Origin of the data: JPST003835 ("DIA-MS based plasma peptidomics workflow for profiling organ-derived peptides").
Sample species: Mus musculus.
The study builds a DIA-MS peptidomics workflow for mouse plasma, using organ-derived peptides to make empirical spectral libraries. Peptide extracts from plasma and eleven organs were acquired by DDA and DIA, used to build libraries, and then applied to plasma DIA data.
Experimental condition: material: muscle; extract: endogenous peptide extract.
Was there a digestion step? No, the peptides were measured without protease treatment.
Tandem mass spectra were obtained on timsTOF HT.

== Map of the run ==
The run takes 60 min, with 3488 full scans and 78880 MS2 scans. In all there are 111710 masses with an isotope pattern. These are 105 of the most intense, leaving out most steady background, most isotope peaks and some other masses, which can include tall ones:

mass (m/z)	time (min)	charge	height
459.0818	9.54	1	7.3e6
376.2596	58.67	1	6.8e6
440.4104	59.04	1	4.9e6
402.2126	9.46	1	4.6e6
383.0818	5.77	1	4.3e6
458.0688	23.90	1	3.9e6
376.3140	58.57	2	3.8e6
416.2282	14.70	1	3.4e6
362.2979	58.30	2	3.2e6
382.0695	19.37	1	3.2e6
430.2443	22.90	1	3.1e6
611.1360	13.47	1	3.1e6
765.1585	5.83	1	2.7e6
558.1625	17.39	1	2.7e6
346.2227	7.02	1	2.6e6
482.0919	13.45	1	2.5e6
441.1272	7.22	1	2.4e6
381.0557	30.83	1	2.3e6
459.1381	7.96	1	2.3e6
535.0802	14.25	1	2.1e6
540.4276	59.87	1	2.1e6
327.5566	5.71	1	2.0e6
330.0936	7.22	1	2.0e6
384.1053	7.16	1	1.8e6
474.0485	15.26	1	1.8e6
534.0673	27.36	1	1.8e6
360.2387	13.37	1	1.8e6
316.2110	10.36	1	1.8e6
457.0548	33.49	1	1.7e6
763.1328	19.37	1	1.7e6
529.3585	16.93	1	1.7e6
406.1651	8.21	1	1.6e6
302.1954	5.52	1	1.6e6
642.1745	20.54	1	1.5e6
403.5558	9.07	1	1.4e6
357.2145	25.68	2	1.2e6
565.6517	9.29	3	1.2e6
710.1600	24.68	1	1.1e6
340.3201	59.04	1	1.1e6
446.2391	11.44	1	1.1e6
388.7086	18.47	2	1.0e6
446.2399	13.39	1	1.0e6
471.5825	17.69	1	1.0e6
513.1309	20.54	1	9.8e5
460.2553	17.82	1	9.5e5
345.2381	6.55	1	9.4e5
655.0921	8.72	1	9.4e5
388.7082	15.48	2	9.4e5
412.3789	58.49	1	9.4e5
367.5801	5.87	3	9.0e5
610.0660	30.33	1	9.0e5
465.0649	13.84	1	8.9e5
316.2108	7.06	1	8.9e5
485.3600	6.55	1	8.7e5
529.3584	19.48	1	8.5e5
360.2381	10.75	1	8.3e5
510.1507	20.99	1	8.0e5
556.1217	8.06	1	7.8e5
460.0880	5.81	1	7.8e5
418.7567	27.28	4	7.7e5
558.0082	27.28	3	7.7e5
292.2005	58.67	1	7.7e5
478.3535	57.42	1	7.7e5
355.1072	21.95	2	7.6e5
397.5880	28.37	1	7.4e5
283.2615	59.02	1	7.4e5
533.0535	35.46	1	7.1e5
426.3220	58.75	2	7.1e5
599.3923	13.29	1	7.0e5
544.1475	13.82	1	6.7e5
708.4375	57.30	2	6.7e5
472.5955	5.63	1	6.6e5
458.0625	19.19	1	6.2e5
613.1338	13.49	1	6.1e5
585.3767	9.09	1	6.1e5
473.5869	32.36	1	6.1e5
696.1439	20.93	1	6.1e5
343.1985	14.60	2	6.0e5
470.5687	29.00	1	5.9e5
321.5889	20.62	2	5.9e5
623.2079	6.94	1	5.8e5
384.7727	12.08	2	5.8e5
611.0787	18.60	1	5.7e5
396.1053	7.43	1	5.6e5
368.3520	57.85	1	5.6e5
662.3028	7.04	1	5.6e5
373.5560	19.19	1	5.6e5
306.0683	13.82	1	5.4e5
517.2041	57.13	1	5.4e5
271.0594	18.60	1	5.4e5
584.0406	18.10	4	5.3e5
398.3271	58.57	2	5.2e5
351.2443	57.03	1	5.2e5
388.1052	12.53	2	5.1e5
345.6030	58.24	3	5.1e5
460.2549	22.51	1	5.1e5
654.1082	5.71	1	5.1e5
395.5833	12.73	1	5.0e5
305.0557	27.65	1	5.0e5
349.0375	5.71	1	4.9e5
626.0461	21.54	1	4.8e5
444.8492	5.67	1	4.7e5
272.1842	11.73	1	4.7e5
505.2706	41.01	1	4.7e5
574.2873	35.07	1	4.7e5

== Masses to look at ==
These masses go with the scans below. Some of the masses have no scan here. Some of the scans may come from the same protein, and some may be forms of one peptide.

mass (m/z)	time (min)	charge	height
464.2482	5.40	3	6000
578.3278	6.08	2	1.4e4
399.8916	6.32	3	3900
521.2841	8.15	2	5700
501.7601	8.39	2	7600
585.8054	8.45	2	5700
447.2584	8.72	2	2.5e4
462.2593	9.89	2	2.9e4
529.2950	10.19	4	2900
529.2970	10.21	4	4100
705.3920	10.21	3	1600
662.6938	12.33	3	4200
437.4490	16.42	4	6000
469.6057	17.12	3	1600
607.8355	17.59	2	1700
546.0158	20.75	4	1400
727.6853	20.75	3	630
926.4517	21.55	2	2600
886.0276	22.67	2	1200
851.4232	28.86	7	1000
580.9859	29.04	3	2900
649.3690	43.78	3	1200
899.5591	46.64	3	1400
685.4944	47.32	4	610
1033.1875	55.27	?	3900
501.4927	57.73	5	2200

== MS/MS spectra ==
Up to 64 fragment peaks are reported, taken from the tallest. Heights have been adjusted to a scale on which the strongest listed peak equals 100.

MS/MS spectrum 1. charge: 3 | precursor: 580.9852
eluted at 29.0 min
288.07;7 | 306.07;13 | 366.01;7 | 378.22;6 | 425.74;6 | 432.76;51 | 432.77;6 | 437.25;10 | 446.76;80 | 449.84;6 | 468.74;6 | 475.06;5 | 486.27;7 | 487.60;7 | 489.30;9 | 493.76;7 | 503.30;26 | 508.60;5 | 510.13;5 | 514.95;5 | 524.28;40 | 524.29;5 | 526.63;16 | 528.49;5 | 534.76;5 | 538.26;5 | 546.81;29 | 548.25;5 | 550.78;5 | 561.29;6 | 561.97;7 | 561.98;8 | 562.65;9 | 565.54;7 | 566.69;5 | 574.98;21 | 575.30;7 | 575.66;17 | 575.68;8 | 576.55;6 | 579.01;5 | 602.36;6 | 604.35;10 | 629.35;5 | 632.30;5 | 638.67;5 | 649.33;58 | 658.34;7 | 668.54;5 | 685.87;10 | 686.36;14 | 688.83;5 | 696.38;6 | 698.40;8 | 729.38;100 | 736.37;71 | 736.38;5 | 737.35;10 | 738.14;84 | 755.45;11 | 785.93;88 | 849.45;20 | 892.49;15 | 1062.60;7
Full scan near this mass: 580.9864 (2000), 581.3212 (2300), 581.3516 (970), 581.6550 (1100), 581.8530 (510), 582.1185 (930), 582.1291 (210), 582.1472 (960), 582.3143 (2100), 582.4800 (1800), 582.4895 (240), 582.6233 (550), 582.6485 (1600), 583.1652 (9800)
Peak assignments: 437.25 -> y3, 649.33 -> y5, 736.37 -> y6, 849.45 -> y7, 493.76 -> y8 2+, 685.87 -> y11 2+, 729.38 -> y12 2+, 785.93 -> y13 2+, 524.28 -> y13 3+, 561.98 -> y14 3+, 755.45 -> b7, 892.49 -> b8, 446.76 -> b8 2+, 503.30 -> b9 2+, 546.81 -> b10 2+, 632.30 -> y5-NH3, 574.98 -> precursor-H2O 3+, 575.30 -> precursor-NH3 3+, 686.36 -> y11 2+ isotope
Best match: GLLSDRLHISPDRVY
Conf.: 0.99
Other possibilities: none
From: Macrophage migration inhibitory factor (Mif, P34884)

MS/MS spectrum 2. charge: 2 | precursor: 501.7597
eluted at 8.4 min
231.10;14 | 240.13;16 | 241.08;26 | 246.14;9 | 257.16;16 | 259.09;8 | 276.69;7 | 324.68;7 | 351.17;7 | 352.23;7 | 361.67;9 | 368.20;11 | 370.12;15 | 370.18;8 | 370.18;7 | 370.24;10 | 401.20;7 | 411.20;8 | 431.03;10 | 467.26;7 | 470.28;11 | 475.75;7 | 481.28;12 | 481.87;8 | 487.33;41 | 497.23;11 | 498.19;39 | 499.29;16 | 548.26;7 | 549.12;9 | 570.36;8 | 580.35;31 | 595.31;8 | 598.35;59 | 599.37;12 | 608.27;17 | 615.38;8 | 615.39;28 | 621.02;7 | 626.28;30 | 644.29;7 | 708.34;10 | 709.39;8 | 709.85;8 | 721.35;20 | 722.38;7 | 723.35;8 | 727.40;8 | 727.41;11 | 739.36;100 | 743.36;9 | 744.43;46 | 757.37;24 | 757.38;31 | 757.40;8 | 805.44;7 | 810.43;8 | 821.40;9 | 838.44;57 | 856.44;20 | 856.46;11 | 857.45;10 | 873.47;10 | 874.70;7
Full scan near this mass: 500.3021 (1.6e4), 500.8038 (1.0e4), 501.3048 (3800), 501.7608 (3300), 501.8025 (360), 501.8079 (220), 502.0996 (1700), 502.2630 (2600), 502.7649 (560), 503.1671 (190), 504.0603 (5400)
Peak assignments: 246.14 -> y2, 487.33 -> y4, 615.39 -> y5, 744.43 -> y6, 873.47 -> y7, 644.29 -> b5, 757.38 -> b6, 856.44 -> b7, 598.35 -> y5-NH3, 727.40 -> y6-NH3, 241.08 -> b2-H2O, 370.12 -> b3-H2O, 498.19 -> b4-H2O, 626.28 -> b5-H2O, 739.36 -> b6-H2O, 370.18 -> b6-H2O 2+, 838.44 -> b7-H2O, 231.10 -> a2, 370.24 -> int(QKL), 499.29 -> int(EQKL)
Best match: EEEQKLVQ
Conf.: 0.99
Other possibilities: none
From: Ubiquinone biosynthesis protein COQ9, mitochondrial (Coq9, Q8K1Z0)

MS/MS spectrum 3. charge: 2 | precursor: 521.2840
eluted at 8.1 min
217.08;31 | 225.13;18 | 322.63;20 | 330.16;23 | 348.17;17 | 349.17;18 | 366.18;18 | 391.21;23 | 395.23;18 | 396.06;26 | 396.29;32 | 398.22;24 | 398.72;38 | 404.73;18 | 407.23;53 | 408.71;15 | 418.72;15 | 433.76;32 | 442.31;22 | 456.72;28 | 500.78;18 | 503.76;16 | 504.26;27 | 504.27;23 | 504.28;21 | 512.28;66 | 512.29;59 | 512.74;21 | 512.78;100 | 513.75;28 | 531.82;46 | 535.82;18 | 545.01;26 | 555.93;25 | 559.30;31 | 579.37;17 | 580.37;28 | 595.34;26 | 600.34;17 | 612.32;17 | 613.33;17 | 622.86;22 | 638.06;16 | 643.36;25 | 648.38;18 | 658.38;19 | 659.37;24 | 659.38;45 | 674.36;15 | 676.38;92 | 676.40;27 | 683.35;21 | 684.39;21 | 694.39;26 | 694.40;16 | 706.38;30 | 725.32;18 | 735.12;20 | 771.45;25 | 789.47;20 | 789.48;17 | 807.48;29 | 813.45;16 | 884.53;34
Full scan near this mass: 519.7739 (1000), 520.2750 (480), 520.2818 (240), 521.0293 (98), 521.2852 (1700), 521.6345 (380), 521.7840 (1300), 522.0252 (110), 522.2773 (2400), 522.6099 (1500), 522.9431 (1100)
Peak assignments: 676.38 -> y6, 813.45 -> y7, 407.23 -> y7 2+, 366.18 -> b3, 694.39 -> b6, 807.48 -> b7, 217.08 -> y2-H2O, 330.16 -> y3-H2O, 658.38 -> y6-H2O, 398.22 -> y7-H2O 2+, 348.17 -> b3-H2O, 789.47 -> b7-H2O, 395.23 -> b7-H2O 2+, 512.28 -> precursor-H2O 2+
Best match: EVHTKVISE
Conf.: 0.98
Other possibilities: none
From: Myosin-4 (Myh4, Q5SX39)

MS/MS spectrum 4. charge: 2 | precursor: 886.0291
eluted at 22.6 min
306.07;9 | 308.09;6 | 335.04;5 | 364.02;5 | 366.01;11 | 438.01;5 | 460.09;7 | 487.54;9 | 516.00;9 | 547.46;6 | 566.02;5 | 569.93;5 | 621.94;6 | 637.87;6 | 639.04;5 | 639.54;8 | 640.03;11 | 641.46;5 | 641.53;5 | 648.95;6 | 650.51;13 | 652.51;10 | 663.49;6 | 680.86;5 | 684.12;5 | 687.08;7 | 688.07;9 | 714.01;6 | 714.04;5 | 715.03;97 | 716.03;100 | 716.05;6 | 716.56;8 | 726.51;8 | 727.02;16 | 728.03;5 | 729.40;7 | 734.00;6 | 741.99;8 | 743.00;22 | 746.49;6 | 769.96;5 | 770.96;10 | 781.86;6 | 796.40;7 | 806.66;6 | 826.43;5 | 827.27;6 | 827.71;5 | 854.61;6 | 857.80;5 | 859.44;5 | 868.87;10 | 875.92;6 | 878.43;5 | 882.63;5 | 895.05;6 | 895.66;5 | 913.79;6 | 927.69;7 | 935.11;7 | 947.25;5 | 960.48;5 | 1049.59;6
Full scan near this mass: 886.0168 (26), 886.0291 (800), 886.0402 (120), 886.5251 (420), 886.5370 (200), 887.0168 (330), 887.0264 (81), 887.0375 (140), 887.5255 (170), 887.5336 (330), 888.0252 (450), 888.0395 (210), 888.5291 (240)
Peak assignments: none
Best match: not identified

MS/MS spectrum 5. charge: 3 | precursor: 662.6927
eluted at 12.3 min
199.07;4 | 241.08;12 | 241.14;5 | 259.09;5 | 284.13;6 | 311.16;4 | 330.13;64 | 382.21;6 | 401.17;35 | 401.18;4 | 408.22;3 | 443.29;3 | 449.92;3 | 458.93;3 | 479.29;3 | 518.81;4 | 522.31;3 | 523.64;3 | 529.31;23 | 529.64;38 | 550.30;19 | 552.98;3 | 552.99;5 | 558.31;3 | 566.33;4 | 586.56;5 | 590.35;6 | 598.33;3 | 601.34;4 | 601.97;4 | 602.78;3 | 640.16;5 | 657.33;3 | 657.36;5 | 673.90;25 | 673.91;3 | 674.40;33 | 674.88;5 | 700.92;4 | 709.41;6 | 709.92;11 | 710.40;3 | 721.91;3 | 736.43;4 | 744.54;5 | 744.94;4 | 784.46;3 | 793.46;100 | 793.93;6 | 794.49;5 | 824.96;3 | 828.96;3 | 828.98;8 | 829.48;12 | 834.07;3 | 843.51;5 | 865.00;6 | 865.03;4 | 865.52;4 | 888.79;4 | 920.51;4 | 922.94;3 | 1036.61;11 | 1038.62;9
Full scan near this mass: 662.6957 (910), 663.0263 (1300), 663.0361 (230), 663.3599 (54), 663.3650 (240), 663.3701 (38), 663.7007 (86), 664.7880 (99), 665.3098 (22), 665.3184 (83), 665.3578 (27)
Peak assignments: 1036.61 -> y10, 518.81 -> y10 2+, 673.90 -> y14 2+, 709.41 -> y15 2+, 744.94 -> y16 2+, 793.46 -> y17 2+, 828.98 -> y18 2+, 552.99 -> y18 3+, 259.09 -> b2, 330.13 -> b3, 401.17 -> b4, 784.46 -> y17-H2O 2+, 920.51 -> y20-NH3 2+, 241.08 -> b2-H2O, 408.22 -> int(PAAPA), 674.40 -> y14 2+ isotope
Best match: (ac)-SEAAPAAPAAAPPAEKAPAKK
Conf.: 0.90
Other possibilities: none
From: Histone H1.2 (H1-2, P15864)

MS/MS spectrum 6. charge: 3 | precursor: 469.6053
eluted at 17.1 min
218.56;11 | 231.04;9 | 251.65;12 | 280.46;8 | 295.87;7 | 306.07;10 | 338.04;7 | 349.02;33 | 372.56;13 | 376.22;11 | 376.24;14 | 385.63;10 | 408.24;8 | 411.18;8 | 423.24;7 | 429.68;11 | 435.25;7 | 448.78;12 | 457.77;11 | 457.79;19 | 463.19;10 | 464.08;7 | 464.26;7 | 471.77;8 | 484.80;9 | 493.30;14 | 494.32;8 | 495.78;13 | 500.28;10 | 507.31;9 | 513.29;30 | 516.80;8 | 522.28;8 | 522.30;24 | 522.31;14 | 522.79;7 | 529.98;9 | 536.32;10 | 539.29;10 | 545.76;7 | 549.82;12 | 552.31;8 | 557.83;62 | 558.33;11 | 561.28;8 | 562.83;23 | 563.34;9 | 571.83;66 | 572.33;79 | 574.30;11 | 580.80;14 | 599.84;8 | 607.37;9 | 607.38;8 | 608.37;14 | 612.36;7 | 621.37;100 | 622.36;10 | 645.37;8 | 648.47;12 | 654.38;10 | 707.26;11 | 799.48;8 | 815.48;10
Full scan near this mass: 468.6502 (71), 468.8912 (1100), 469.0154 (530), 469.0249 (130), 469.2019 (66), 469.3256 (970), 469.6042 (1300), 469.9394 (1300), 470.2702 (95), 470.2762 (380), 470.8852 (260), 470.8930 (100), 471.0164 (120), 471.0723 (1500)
Peak assignments: 654.38 -> y11 2+, 471.77 -> b8 2+, 522.30 -> b9 2+, 571.83 -> b10 2+, 621.37 -> b11 2+, 645.37 -> y11-H2O 2+, 513.29 -> b9-H2O 2+, 562.83 -> b10-H2O 2+, 612.36 -> b11-H2O 2+, 572.33 -> b10 2+ isotope
Best match: VESKKDRVTVVF
Conf.: 0.99
Other possibilities: none
From: Actin-related protein 2/3 complex subunit 2 (Arpc2, Q9CVB6)

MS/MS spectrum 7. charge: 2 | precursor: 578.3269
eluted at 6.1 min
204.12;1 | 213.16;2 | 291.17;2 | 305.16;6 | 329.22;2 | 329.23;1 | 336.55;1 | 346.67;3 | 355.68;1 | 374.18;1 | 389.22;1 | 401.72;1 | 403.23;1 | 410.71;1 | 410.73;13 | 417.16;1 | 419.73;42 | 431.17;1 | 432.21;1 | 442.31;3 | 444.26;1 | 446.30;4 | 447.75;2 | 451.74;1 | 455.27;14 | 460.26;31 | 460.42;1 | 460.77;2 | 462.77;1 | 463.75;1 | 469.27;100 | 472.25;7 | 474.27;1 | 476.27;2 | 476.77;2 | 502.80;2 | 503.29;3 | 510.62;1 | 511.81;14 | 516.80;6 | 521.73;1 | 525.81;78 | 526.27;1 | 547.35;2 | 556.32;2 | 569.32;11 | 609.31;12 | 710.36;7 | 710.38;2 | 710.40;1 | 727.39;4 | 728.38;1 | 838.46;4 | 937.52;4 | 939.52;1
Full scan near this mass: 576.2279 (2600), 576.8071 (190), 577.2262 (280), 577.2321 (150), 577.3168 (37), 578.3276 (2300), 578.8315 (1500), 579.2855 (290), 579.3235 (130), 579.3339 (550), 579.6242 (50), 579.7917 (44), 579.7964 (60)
Peak assignments: 446.30 -> y4, 547.35 -> y5, 472.25 -> b4, 609.31 -> b5, 305.16 -> b5 2+, 710.36 -> b6, 355.68 -> b6 2+, 838.46 -> b7, 419.73 -> b7 2+, 937.52 -> b8, 469.27 -> b8 2+, 525.81 -> b9 2+, 447.75 -> y8-H2O 2+, 346.67 -> b6-H2O 2+, 410.73 -> b7-H2O 2+, 460.26 -> b8-H2O 2+, 516.80 -> b9-H2O 2+, 569.32 -> precursor-H2O 2+, 213.16 -> int(VI), 329.22 -> int(TKV)
Best match: SREVHTKVIS
Conf.: 0.98
Other possibilities: none
From: Myosin-4 (Myh4, Q5SX39)

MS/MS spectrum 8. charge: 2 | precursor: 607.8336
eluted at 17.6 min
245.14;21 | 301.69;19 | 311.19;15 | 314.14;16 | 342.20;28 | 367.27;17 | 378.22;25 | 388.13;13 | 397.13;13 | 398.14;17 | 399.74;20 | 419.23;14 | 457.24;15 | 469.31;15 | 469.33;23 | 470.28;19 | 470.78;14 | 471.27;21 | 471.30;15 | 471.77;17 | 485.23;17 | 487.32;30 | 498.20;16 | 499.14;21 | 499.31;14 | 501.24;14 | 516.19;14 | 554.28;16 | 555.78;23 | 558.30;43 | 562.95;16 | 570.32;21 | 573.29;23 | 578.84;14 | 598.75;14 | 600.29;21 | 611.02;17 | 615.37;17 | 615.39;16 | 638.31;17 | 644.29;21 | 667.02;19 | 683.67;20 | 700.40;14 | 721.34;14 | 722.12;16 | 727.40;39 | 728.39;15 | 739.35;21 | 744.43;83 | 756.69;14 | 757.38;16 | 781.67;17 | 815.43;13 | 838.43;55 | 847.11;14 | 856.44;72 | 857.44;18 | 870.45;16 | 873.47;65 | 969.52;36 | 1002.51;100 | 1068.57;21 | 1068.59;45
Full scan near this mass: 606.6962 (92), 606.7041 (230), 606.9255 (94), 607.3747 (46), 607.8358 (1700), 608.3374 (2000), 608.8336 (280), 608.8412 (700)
Compared with scan 2, this peptide measures about 212.15 Da heavier. The peaks in common include that scan's y4, y5, y6 and y7. Shifted by that mass: scan 2's b5 to 856.44 (b7 here), b6 to 969.52 (b8 here), b7 to 1068.59 (b9 here).
Peak assignments: 487.32 -> y4, 615.39 -> y5, 744.43 -> y6, 873.47 -> y7, 1002.51 -> y8, 558.30 -> y9 2+, 342.20 -> b3, 600.29 -> b5, 856.44 -> b7, 969.52 -> b8, 1068.59 -> b9, 727.40 -> y6-NH3, 838.43 -> b7-H2O, 388.13 -> int(EEE), 516.19 -> int(EEEQ)
Best match: VLEEEQKLVQ
Conf.: 0.99
Other possibilities: none
From: Ubiquinone biosynthesis protein COQ9, mitochondrial (Coq9, Q8K1Z0)

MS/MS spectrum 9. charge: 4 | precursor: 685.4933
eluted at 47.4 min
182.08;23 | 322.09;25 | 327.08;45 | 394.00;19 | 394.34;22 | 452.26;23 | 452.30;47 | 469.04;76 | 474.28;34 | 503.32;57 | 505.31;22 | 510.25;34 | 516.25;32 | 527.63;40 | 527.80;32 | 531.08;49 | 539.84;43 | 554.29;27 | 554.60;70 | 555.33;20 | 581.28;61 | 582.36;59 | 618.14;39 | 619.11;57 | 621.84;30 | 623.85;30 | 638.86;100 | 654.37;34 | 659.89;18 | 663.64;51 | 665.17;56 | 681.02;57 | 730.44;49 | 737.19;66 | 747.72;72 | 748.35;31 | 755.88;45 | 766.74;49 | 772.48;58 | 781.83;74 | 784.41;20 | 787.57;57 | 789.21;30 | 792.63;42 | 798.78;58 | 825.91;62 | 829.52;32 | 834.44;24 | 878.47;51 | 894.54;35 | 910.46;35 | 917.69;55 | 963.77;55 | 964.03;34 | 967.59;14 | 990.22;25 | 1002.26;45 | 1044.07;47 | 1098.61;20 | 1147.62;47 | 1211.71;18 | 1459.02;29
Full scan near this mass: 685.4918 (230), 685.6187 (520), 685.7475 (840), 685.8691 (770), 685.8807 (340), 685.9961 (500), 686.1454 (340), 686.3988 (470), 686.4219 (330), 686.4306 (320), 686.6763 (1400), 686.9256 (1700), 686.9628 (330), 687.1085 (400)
Peak assignments: none
Best match: no reliable match

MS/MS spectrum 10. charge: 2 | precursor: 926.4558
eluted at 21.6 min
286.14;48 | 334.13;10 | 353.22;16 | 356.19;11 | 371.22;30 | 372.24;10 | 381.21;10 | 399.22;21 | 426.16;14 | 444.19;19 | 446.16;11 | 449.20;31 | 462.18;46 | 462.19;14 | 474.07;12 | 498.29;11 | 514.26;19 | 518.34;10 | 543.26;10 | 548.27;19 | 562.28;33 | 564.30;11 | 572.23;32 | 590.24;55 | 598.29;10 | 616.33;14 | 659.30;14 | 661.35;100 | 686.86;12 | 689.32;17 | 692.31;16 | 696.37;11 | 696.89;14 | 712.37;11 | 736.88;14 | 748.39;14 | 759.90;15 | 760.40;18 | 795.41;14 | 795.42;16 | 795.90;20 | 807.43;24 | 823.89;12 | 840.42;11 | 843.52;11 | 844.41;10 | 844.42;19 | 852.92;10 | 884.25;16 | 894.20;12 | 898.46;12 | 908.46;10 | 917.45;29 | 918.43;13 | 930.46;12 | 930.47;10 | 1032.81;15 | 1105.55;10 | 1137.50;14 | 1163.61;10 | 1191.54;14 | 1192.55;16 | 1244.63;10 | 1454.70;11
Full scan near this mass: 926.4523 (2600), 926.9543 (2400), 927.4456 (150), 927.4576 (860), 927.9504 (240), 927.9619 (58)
Peak assignments: 334.13 -> y3, 462.18 -> y4, 590.24 -> y5, 689.32 -> y6, 1191.54 -> y11, 286.14 -> b3, 399.22 -> b4, 562.28 -> b5, 661.35 -> b6, 748.39 -> b7, 1163.61 -> b11, 759.90 -> b14 2+, 795.41 -> b15 2+, 852.92 -> b16 2+, 572.23 -> y5-H2O, 381.21 -> b4-H2O, 1244.63 -> b12-H2O, 686.86 -> b13-H2O 2+, 844.41 -> b16-NH3 2+, 917.45 -> precursor-H2O 2+, 449.20 -> int(DGIY), 760.40 -> b14 2+ isotope, 1192.55 -> y11 isotope
Best match: LDGIYVSEKGTVQQADE
Conf.: 0.99
Other possibilities: none
From: Large ribosomal subunit protein uL6 (Rpl9, P51410)

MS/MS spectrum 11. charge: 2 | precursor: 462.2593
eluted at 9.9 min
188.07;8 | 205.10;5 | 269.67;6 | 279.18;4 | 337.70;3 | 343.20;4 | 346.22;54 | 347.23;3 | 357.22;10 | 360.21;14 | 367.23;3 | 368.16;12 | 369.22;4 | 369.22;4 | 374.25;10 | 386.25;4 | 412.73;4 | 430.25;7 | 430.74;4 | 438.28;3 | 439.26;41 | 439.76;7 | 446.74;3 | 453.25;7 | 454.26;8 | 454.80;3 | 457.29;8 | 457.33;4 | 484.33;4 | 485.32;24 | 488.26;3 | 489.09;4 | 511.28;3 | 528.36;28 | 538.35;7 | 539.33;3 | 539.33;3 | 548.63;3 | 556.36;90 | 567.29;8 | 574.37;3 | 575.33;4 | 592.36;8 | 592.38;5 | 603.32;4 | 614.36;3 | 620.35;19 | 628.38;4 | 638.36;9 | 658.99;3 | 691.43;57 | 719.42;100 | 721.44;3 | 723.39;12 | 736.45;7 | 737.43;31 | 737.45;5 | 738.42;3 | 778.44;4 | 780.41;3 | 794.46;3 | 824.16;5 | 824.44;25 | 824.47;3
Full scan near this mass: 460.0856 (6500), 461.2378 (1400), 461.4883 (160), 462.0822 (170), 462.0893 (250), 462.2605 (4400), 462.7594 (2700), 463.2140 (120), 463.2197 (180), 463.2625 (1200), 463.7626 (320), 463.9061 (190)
Peak assignments: 205.10 -> y1, 368.16 -> y2, 567.29 -> y4, 723.39 -> y5, 824.44 -> y6, 357.22 -> b3, 485.32 -> b4, 556.36 -> b5, 719.42 -> b6, 360.21 -> b6 2+, 538.35 -> b5-H2O, 539.33 -> b5-NH3, 269.67 -> b5-H2O 2+, 528.36 -> a5, 691.43 -> a6, 453.25 -> precursor-H2O 2+, 386.25 -> int(TRK), 457.29 -> int(TRKA)
Best match: VTRKAYW
Conf.: 0.90
Other possibilities: none

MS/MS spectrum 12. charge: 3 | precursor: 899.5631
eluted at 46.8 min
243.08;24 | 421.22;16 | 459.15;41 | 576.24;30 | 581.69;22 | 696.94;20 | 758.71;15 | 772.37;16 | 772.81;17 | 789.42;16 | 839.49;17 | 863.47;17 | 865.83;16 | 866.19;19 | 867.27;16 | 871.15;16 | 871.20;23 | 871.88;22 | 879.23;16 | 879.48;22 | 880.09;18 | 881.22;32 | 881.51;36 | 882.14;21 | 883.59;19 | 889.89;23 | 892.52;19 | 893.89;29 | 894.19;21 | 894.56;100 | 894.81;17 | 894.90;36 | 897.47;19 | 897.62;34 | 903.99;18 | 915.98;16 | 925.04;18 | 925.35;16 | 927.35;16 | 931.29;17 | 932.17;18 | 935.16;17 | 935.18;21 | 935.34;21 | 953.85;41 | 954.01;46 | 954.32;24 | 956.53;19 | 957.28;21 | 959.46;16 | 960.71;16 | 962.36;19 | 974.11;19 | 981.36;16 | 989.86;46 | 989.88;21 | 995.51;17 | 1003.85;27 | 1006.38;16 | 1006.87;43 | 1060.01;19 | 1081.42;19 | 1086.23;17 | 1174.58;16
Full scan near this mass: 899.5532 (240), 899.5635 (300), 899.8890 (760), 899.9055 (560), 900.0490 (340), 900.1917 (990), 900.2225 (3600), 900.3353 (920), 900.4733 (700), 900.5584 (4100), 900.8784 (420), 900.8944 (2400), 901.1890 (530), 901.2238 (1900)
Peak assignments: none
Best match: none found

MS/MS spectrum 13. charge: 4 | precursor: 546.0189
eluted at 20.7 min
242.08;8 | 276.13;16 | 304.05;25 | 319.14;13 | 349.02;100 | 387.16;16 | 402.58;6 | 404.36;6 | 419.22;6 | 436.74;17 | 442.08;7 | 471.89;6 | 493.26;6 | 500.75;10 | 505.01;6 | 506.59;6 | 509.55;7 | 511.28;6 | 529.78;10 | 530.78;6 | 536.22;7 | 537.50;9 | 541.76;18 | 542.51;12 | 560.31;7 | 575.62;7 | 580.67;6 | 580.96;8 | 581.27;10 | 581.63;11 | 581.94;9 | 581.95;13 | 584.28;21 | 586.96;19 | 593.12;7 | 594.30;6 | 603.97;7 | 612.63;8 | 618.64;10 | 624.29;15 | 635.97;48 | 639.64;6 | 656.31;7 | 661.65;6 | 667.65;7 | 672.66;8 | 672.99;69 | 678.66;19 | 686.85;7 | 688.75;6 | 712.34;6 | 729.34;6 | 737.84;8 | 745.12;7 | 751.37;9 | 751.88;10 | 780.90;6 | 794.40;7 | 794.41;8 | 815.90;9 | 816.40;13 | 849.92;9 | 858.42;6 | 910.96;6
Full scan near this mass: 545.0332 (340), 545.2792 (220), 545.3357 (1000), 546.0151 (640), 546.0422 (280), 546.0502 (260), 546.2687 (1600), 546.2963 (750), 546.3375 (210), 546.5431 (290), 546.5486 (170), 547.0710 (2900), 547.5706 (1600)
Peak assignments: 319.14 -> y2, 436.74 -> y7 2+, 594.30 -> y10 2+, 686.85 -> y12 2+, 751.37 -> y13 2+, 815.90 -> y14 2+, 586.96 -> y15 3+, 635.97 -> y16 3+, 678.66 -> y17 3+, 276.13 -> b2, 541.76 -> precursor-NH3 4+, 751.88 -> y13 2+ isotope, 816.40 -> y14 2+ isotope
Best match: FQFQEEGKEGENRAVIHY
Conf.: 0.99
Other possibilities: none
From: Actin-related protein 2/3 complex subunit 2 (Arpc2, Q9CVB6)

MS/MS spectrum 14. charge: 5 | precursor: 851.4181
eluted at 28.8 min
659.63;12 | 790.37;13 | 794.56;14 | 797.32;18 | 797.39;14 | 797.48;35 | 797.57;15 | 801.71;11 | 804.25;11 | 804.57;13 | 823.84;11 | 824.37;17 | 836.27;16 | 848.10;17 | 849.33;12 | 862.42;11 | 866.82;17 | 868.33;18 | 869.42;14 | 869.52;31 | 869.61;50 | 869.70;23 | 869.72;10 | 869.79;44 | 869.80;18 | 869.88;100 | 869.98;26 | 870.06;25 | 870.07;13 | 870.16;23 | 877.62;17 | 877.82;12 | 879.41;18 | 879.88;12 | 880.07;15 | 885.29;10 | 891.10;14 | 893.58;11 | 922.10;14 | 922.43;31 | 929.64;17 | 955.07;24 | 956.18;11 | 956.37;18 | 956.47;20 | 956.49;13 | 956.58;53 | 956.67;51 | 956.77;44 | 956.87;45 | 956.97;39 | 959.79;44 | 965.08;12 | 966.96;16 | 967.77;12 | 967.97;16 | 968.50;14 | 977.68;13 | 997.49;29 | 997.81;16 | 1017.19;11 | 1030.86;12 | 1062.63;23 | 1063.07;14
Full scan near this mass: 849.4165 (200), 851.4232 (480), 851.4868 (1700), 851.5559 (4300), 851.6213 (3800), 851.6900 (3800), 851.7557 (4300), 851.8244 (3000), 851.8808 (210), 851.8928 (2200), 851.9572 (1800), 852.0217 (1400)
Peak assignments: none
Best match: unidentified

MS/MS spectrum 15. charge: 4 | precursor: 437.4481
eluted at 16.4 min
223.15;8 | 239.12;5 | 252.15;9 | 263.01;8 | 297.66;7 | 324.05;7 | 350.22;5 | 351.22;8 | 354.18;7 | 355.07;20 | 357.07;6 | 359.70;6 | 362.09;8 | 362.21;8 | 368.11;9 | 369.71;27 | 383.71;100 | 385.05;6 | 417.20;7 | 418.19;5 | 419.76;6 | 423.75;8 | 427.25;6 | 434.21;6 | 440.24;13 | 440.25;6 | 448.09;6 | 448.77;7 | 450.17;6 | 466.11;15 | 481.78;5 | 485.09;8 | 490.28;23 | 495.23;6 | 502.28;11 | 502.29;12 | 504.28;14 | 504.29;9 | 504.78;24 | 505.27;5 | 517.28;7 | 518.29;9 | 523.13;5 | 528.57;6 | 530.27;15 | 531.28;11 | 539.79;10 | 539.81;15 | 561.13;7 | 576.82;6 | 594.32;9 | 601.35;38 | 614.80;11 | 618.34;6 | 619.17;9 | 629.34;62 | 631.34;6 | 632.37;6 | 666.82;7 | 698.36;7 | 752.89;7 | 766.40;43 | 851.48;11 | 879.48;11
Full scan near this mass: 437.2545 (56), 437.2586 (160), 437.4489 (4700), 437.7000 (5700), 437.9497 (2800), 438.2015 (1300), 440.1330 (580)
Peak assignments: 766.40 -> b8, 383.71 -> b8 2+, 879.48 -> b9, 440.25 -> b9 2+
Best match: KPSASPPTIEEDMGQGC
Conf.: 0.60
Other possibilities: other - 0.40
From: Immunoglobulin-like and fibronectin type III domain-containing protein 1 (Igfn1, Q3KNY0), if the peptide is right

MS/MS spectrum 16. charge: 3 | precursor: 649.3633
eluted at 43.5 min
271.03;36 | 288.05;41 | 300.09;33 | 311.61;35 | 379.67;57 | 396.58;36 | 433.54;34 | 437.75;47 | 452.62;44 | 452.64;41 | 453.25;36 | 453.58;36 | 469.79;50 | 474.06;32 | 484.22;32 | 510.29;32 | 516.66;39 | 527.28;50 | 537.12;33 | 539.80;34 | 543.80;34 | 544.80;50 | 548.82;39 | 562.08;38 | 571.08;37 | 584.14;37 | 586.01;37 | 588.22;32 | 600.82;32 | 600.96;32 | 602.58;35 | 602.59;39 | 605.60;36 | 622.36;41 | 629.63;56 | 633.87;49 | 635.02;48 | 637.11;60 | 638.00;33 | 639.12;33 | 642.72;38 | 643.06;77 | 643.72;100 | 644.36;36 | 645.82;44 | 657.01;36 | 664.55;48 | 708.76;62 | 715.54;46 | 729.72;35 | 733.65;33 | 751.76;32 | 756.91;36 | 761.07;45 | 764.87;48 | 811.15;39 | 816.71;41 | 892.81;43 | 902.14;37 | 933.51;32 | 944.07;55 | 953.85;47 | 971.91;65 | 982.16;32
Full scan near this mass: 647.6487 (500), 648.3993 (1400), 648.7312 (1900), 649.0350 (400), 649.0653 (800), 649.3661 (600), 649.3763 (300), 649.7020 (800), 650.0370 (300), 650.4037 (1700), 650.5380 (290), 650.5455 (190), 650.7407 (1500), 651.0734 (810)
Peak assignments: none
Best match: unidentified

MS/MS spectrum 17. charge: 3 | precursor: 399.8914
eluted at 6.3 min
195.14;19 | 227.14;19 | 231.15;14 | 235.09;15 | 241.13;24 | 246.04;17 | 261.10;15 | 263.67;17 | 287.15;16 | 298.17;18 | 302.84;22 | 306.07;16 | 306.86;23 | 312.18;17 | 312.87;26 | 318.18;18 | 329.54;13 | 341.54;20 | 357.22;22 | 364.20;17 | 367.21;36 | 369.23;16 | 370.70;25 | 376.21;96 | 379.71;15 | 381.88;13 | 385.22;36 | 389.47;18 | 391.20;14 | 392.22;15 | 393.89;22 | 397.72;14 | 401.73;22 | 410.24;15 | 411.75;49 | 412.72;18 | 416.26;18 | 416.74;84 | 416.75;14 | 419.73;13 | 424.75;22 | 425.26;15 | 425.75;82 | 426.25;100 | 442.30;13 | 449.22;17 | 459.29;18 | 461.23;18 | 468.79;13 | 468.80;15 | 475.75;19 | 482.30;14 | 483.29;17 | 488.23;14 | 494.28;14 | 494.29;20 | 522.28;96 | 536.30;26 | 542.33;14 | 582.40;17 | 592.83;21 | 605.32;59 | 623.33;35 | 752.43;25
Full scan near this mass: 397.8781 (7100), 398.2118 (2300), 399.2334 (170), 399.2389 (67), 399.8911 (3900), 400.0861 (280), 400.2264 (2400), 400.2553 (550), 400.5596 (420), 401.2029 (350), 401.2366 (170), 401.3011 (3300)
Peak assignments: 235.09 -> y2, 385.22 -> b3, 522.28 -> b4, 623.33 -> b5, 376.21 -> b6 2+, 425.75 -> b7 2+, 482.30 -> b8 2+, 367.21 -> b3-H2O, 605.32 -> b5-H2O, 416.74 -> b7-H2O 2+, 357.22 -> a3, 494.29 -> a4, 393.89 -> precursor-H2O 3+
Best match: REVHTKVISE
Conf.: 0.99
Other possibilities: none
From: Myosin-4 (Myh4, Q5SX39)

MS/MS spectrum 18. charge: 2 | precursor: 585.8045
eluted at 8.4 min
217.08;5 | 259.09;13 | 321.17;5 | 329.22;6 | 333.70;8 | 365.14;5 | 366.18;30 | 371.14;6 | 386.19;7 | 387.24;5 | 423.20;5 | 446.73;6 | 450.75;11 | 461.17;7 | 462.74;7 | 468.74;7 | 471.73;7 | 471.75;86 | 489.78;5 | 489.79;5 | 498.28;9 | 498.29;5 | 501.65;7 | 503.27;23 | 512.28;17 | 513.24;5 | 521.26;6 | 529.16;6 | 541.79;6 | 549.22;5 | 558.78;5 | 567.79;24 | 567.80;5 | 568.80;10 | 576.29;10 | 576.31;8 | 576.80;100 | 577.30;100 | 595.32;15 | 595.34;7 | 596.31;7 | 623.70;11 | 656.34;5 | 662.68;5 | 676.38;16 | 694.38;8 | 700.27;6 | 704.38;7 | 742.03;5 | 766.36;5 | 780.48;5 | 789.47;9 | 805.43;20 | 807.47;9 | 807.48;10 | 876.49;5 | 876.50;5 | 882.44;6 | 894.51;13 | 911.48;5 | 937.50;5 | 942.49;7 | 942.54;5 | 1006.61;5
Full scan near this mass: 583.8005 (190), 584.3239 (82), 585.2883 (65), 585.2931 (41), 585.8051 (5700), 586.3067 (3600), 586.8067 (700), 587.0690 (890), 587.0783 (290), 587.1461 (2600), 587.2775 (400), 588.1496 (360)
Compared with scan 3, the neutral mass is about 129.04 Da heavier. The peaks in common include that scan's b3, b6 and b7. Shifted by that mass, divided by the ion's charge: that scan's y6 to 805.43 (y7 here), y7 to 942.49 (y8 here), y7 2+ to 471.75 (y8 2+ here).
Peak assignments: 576.29 -> y5, 704.38 -> y6, 805.43 -> y7, 942.49 -> y8, 471.75 -> y8 2+, 366.18 -> b3, 595.32 -> b5, 694.38 -> b6, 807.47 -> b7, 894.51 -> b8, 512.28 -> b9 2+, 259.09 -> y2-H2O, 462.74 -> y8-H2O 2+, 676.38 -> b6-H2O, 789.47 -> b7-H2O, 876.50 -> b8-H2O, 503.27 -> b9-H2O 2+, 576.80 -> precursor-H2O 2+, 577.30 -> precursor-NH3 2+, 217.08 -> int(SE)
Best match: EVHTKVISEE
Conf.: 0.99
Other possibilities: none
From: Myosin-4 (Myh4, Q5SX39)

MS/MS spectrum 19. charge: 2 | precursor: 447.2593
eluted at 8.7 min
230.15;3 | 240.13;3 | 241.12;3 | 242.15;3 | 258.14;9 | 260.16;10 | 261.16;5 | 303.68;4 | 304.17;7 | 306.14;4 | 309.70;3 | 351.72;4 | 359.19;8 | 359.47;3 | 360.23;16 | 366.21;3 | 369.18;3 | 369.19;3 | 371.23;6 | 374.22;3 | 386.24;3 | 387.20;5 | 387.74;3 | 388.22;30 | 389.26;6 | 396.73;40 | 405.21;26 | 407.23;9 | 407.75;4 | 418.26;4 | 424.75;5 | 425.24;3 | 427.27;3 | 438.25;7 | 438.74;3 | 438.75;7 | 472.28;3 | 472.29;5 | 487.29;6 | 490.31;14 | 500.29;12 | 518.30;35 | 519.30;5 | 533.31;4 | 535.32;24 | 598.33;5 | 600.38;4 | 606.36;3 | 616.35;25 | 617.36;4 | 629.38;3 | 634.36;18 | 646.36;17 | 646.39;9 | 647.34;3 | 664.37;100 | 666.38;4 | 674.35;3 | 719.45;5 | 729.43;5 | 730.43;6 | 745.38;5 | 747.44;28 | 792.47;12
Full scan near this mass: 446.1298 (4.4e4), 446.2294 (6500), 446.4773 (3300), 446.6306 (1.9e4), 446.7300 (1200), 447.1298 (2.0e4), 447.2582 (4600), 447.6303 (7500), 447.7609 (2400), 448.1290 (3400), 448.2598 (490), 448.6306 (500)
Peak assignments: 260.16 -> y2, 407.23 -> y3, 535.32 -> y4, 664.37 -> y5, 792.47 -> y6, 396.73 -> y6 2+, 230.15 -> b2, 359.19 -> b3, 487.29 -> b4, 634.36 -> b5, 747.44 -> b6, 374.22 -> b6 2+, 242.15 -> y2-H2O, 518.30 -> y4-NH3, 646.36 -> y5-H2O, 647.34 -> y5-NH3, 388.22 -> y6-NH3 2+, 616.35 -> b5-H2O, 729.43 -> b6-H2O, 606.36 -> a5, 719.45 -> a6, 438.25 -> precursor-H2O 2+, 438.75 -> precursor-NH3 2+, 240.13 -> int(KE-H2O), 258.14 -> int(KE), 261.16 -> int(FL), 387.20 -> int(EKF-H2O), 405.21 -> int(EKF)
Best match: TKEKFLQ
Conf.: 0.90
Other possibilities: none

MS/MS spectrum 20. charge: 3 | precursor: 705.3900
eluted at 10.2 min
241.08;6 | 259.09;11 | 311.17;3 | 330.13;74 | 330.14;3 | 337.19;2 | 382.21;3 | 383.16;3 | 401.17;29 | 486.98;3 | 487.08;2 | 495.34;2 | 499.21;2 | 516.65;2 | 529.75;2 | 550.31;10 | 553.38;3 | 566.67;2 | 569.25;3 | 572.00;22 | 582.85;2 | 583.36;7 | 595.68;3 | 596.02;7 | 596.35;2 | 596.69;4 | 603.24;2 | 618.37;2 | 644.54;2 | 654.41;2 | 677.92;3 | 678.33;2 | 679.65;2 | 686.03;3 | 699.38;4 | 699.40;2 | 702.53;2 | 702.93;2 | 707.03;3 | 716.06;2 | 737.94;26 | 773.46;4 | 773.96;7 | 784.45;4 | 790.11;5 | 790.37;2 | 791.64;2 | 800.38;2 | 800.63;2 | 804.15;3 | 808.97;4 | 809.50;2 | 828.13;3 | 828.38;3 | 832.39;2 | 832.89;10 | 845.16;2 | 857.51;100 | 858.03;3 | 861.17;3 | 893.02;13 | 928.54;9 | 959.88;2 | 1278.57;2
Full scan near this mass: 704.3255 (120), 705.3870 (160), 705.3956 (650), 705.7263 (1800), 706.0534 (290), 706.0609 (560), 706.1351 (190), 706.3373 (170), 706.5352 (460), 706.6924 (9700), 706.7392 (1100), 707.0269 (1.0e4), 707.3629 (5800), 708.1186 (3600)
Relative to scan 5, this peptide measures about 128.09 Da heavier. The peaks in common include that scan's b2, b3 and b4. Shifted by that mass, divided by the ion's charge: scan 5's y10 2+ to 582.85 (y11 2+ here), y14 2+ to 737.94 (y15 2+ here), y15 2+ to 773.46 (y16 2+ here), y16 2+ to 808.97 (y17 2+ here), y17 2+ to 857.51 (y18 2+ here).
Peak assignments: 582.85 -> y11 2+, 618.37 -> y12 2+, 737.94 -> y15 2+, 773.46 -> y16 2+, 808.97 -> y17 2+, 857.51 -> y18 2+, 893.02 -> y19 2+, 595.68 -> y19 3+, 928.54 -> y20 2+, 259.09 -> b2, 330.13 -> b3, 401.17 -> b4, 569.25 -> b6, 241.08 -> b2-H2O, 383.16 -> b4-H2O, 790.37 -> b9-H2O, 699.38 -> precursor-H2O 3+, 311.17 -> int(AAPA), 337.19 -> int(PAAP), 773.96 -> y16 2+ isotope
Best match: (ac)-SEAAPAAPAAAPPAEKAPAKKK
Conf.: 0.90
Other possibilities: none
From: Histone H1.2 (H1-2, P15864)

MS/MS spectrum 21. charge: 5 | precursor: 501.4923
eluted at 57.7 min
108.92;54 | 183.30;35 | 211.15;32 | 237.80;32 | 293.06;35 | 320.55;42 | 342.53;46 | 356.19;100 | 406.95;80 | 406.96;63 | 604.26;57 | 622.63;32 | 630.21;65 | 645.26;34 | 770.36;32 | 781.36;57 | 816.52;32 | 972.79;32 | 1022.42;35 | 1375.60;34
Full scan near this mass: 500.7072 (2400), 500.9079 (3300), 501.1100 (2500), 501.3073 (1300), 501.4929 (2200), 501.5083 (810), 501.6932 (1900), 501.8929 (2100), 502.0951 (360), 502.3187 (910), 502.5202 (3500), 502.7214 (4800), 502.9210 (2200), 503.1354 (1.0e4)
Peak assignments: none
Best match: unidentified

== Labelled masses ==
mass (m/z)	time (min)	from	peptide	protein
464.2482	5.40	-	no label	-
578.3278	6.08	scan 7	SREVHTKVIS	Myh4
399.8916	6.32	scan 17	REVHTKVISE	Myh4
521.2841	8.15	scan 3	EVHTKVISE	Myh4
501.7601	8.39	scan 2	EEEQKLVQ	Coq9
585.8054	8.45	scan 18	EVHTKVISEE	Myh4
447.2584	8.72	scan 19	TKEKFLQ	-
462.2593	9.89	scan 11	VTRKAYW	-
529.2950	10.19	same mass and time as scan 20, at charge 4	(ac)-SEAAPAAPAAAPPAEKAPAKKK	H1-2
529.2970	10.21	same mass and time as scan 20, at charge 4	(ac)-SEAAPAAPAAAPPAEKAPAKKK	H1-2
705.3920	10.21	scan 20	(ac)-SEAAPAAPAAAPPAEKAPAKKK	H1-2
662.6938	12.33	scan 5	(ac)-SEAAPAAPAAAPPAEKAPAKK	H1-2
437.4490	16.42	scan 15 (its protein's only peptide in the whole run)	KPSASPPTIEEDMGQGC (uncertain)	Igfn1, if the peptide is right (rests on one peptide)
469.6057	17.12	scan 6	VESKKDRVTVVF	Arpc2
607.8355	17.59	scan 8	VLEEEQKLVQ	Coq9
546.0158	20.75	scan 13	FQFQEEGKEGENRAVIHY	Arpc2
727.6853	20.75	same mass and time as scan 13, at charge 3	FQFQEEGKEGENRAVIHY	Arpc2
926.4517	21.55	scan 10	LDGIYVSEKGTVQQADE	Rpl9
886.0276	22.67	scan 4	no label	-
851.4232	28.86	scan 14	no label	-
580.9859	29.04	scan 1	GLLSDRLHISPDRVY	Mif
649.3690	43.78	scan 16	no label	-
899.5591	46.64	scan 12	no label	-
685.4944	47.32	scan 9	no label	-
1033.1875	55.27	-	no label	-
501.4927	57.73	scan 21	no label	-

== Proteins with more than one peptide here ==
- Scans 2 and 8: 2 peptides of Ubiquinone biosynthesis protein COQ9, mitochondrial (Coq9, Q8K1Z0). These scans cover residues 155-164 of its 313 residues.
- Scans 3, 7, 17 and 18: 4 peptides of Myosin-4 (Myh4, Q5SX39). These scans cover residues 1928-1939 of its 1939 residues.
- Scans 5 and 20: 2 peptides of Histone H1.2 (H1-2, P15864). These scans cover residues 2-23 of its 212 residues.
- Scans 6 and 13: 2 peptides of Actin-related protein 2/3 complex subunit 2 (Arpc2, Q9CVB6). These scans cover residues 129-146 and 154-165 of its 300 residues.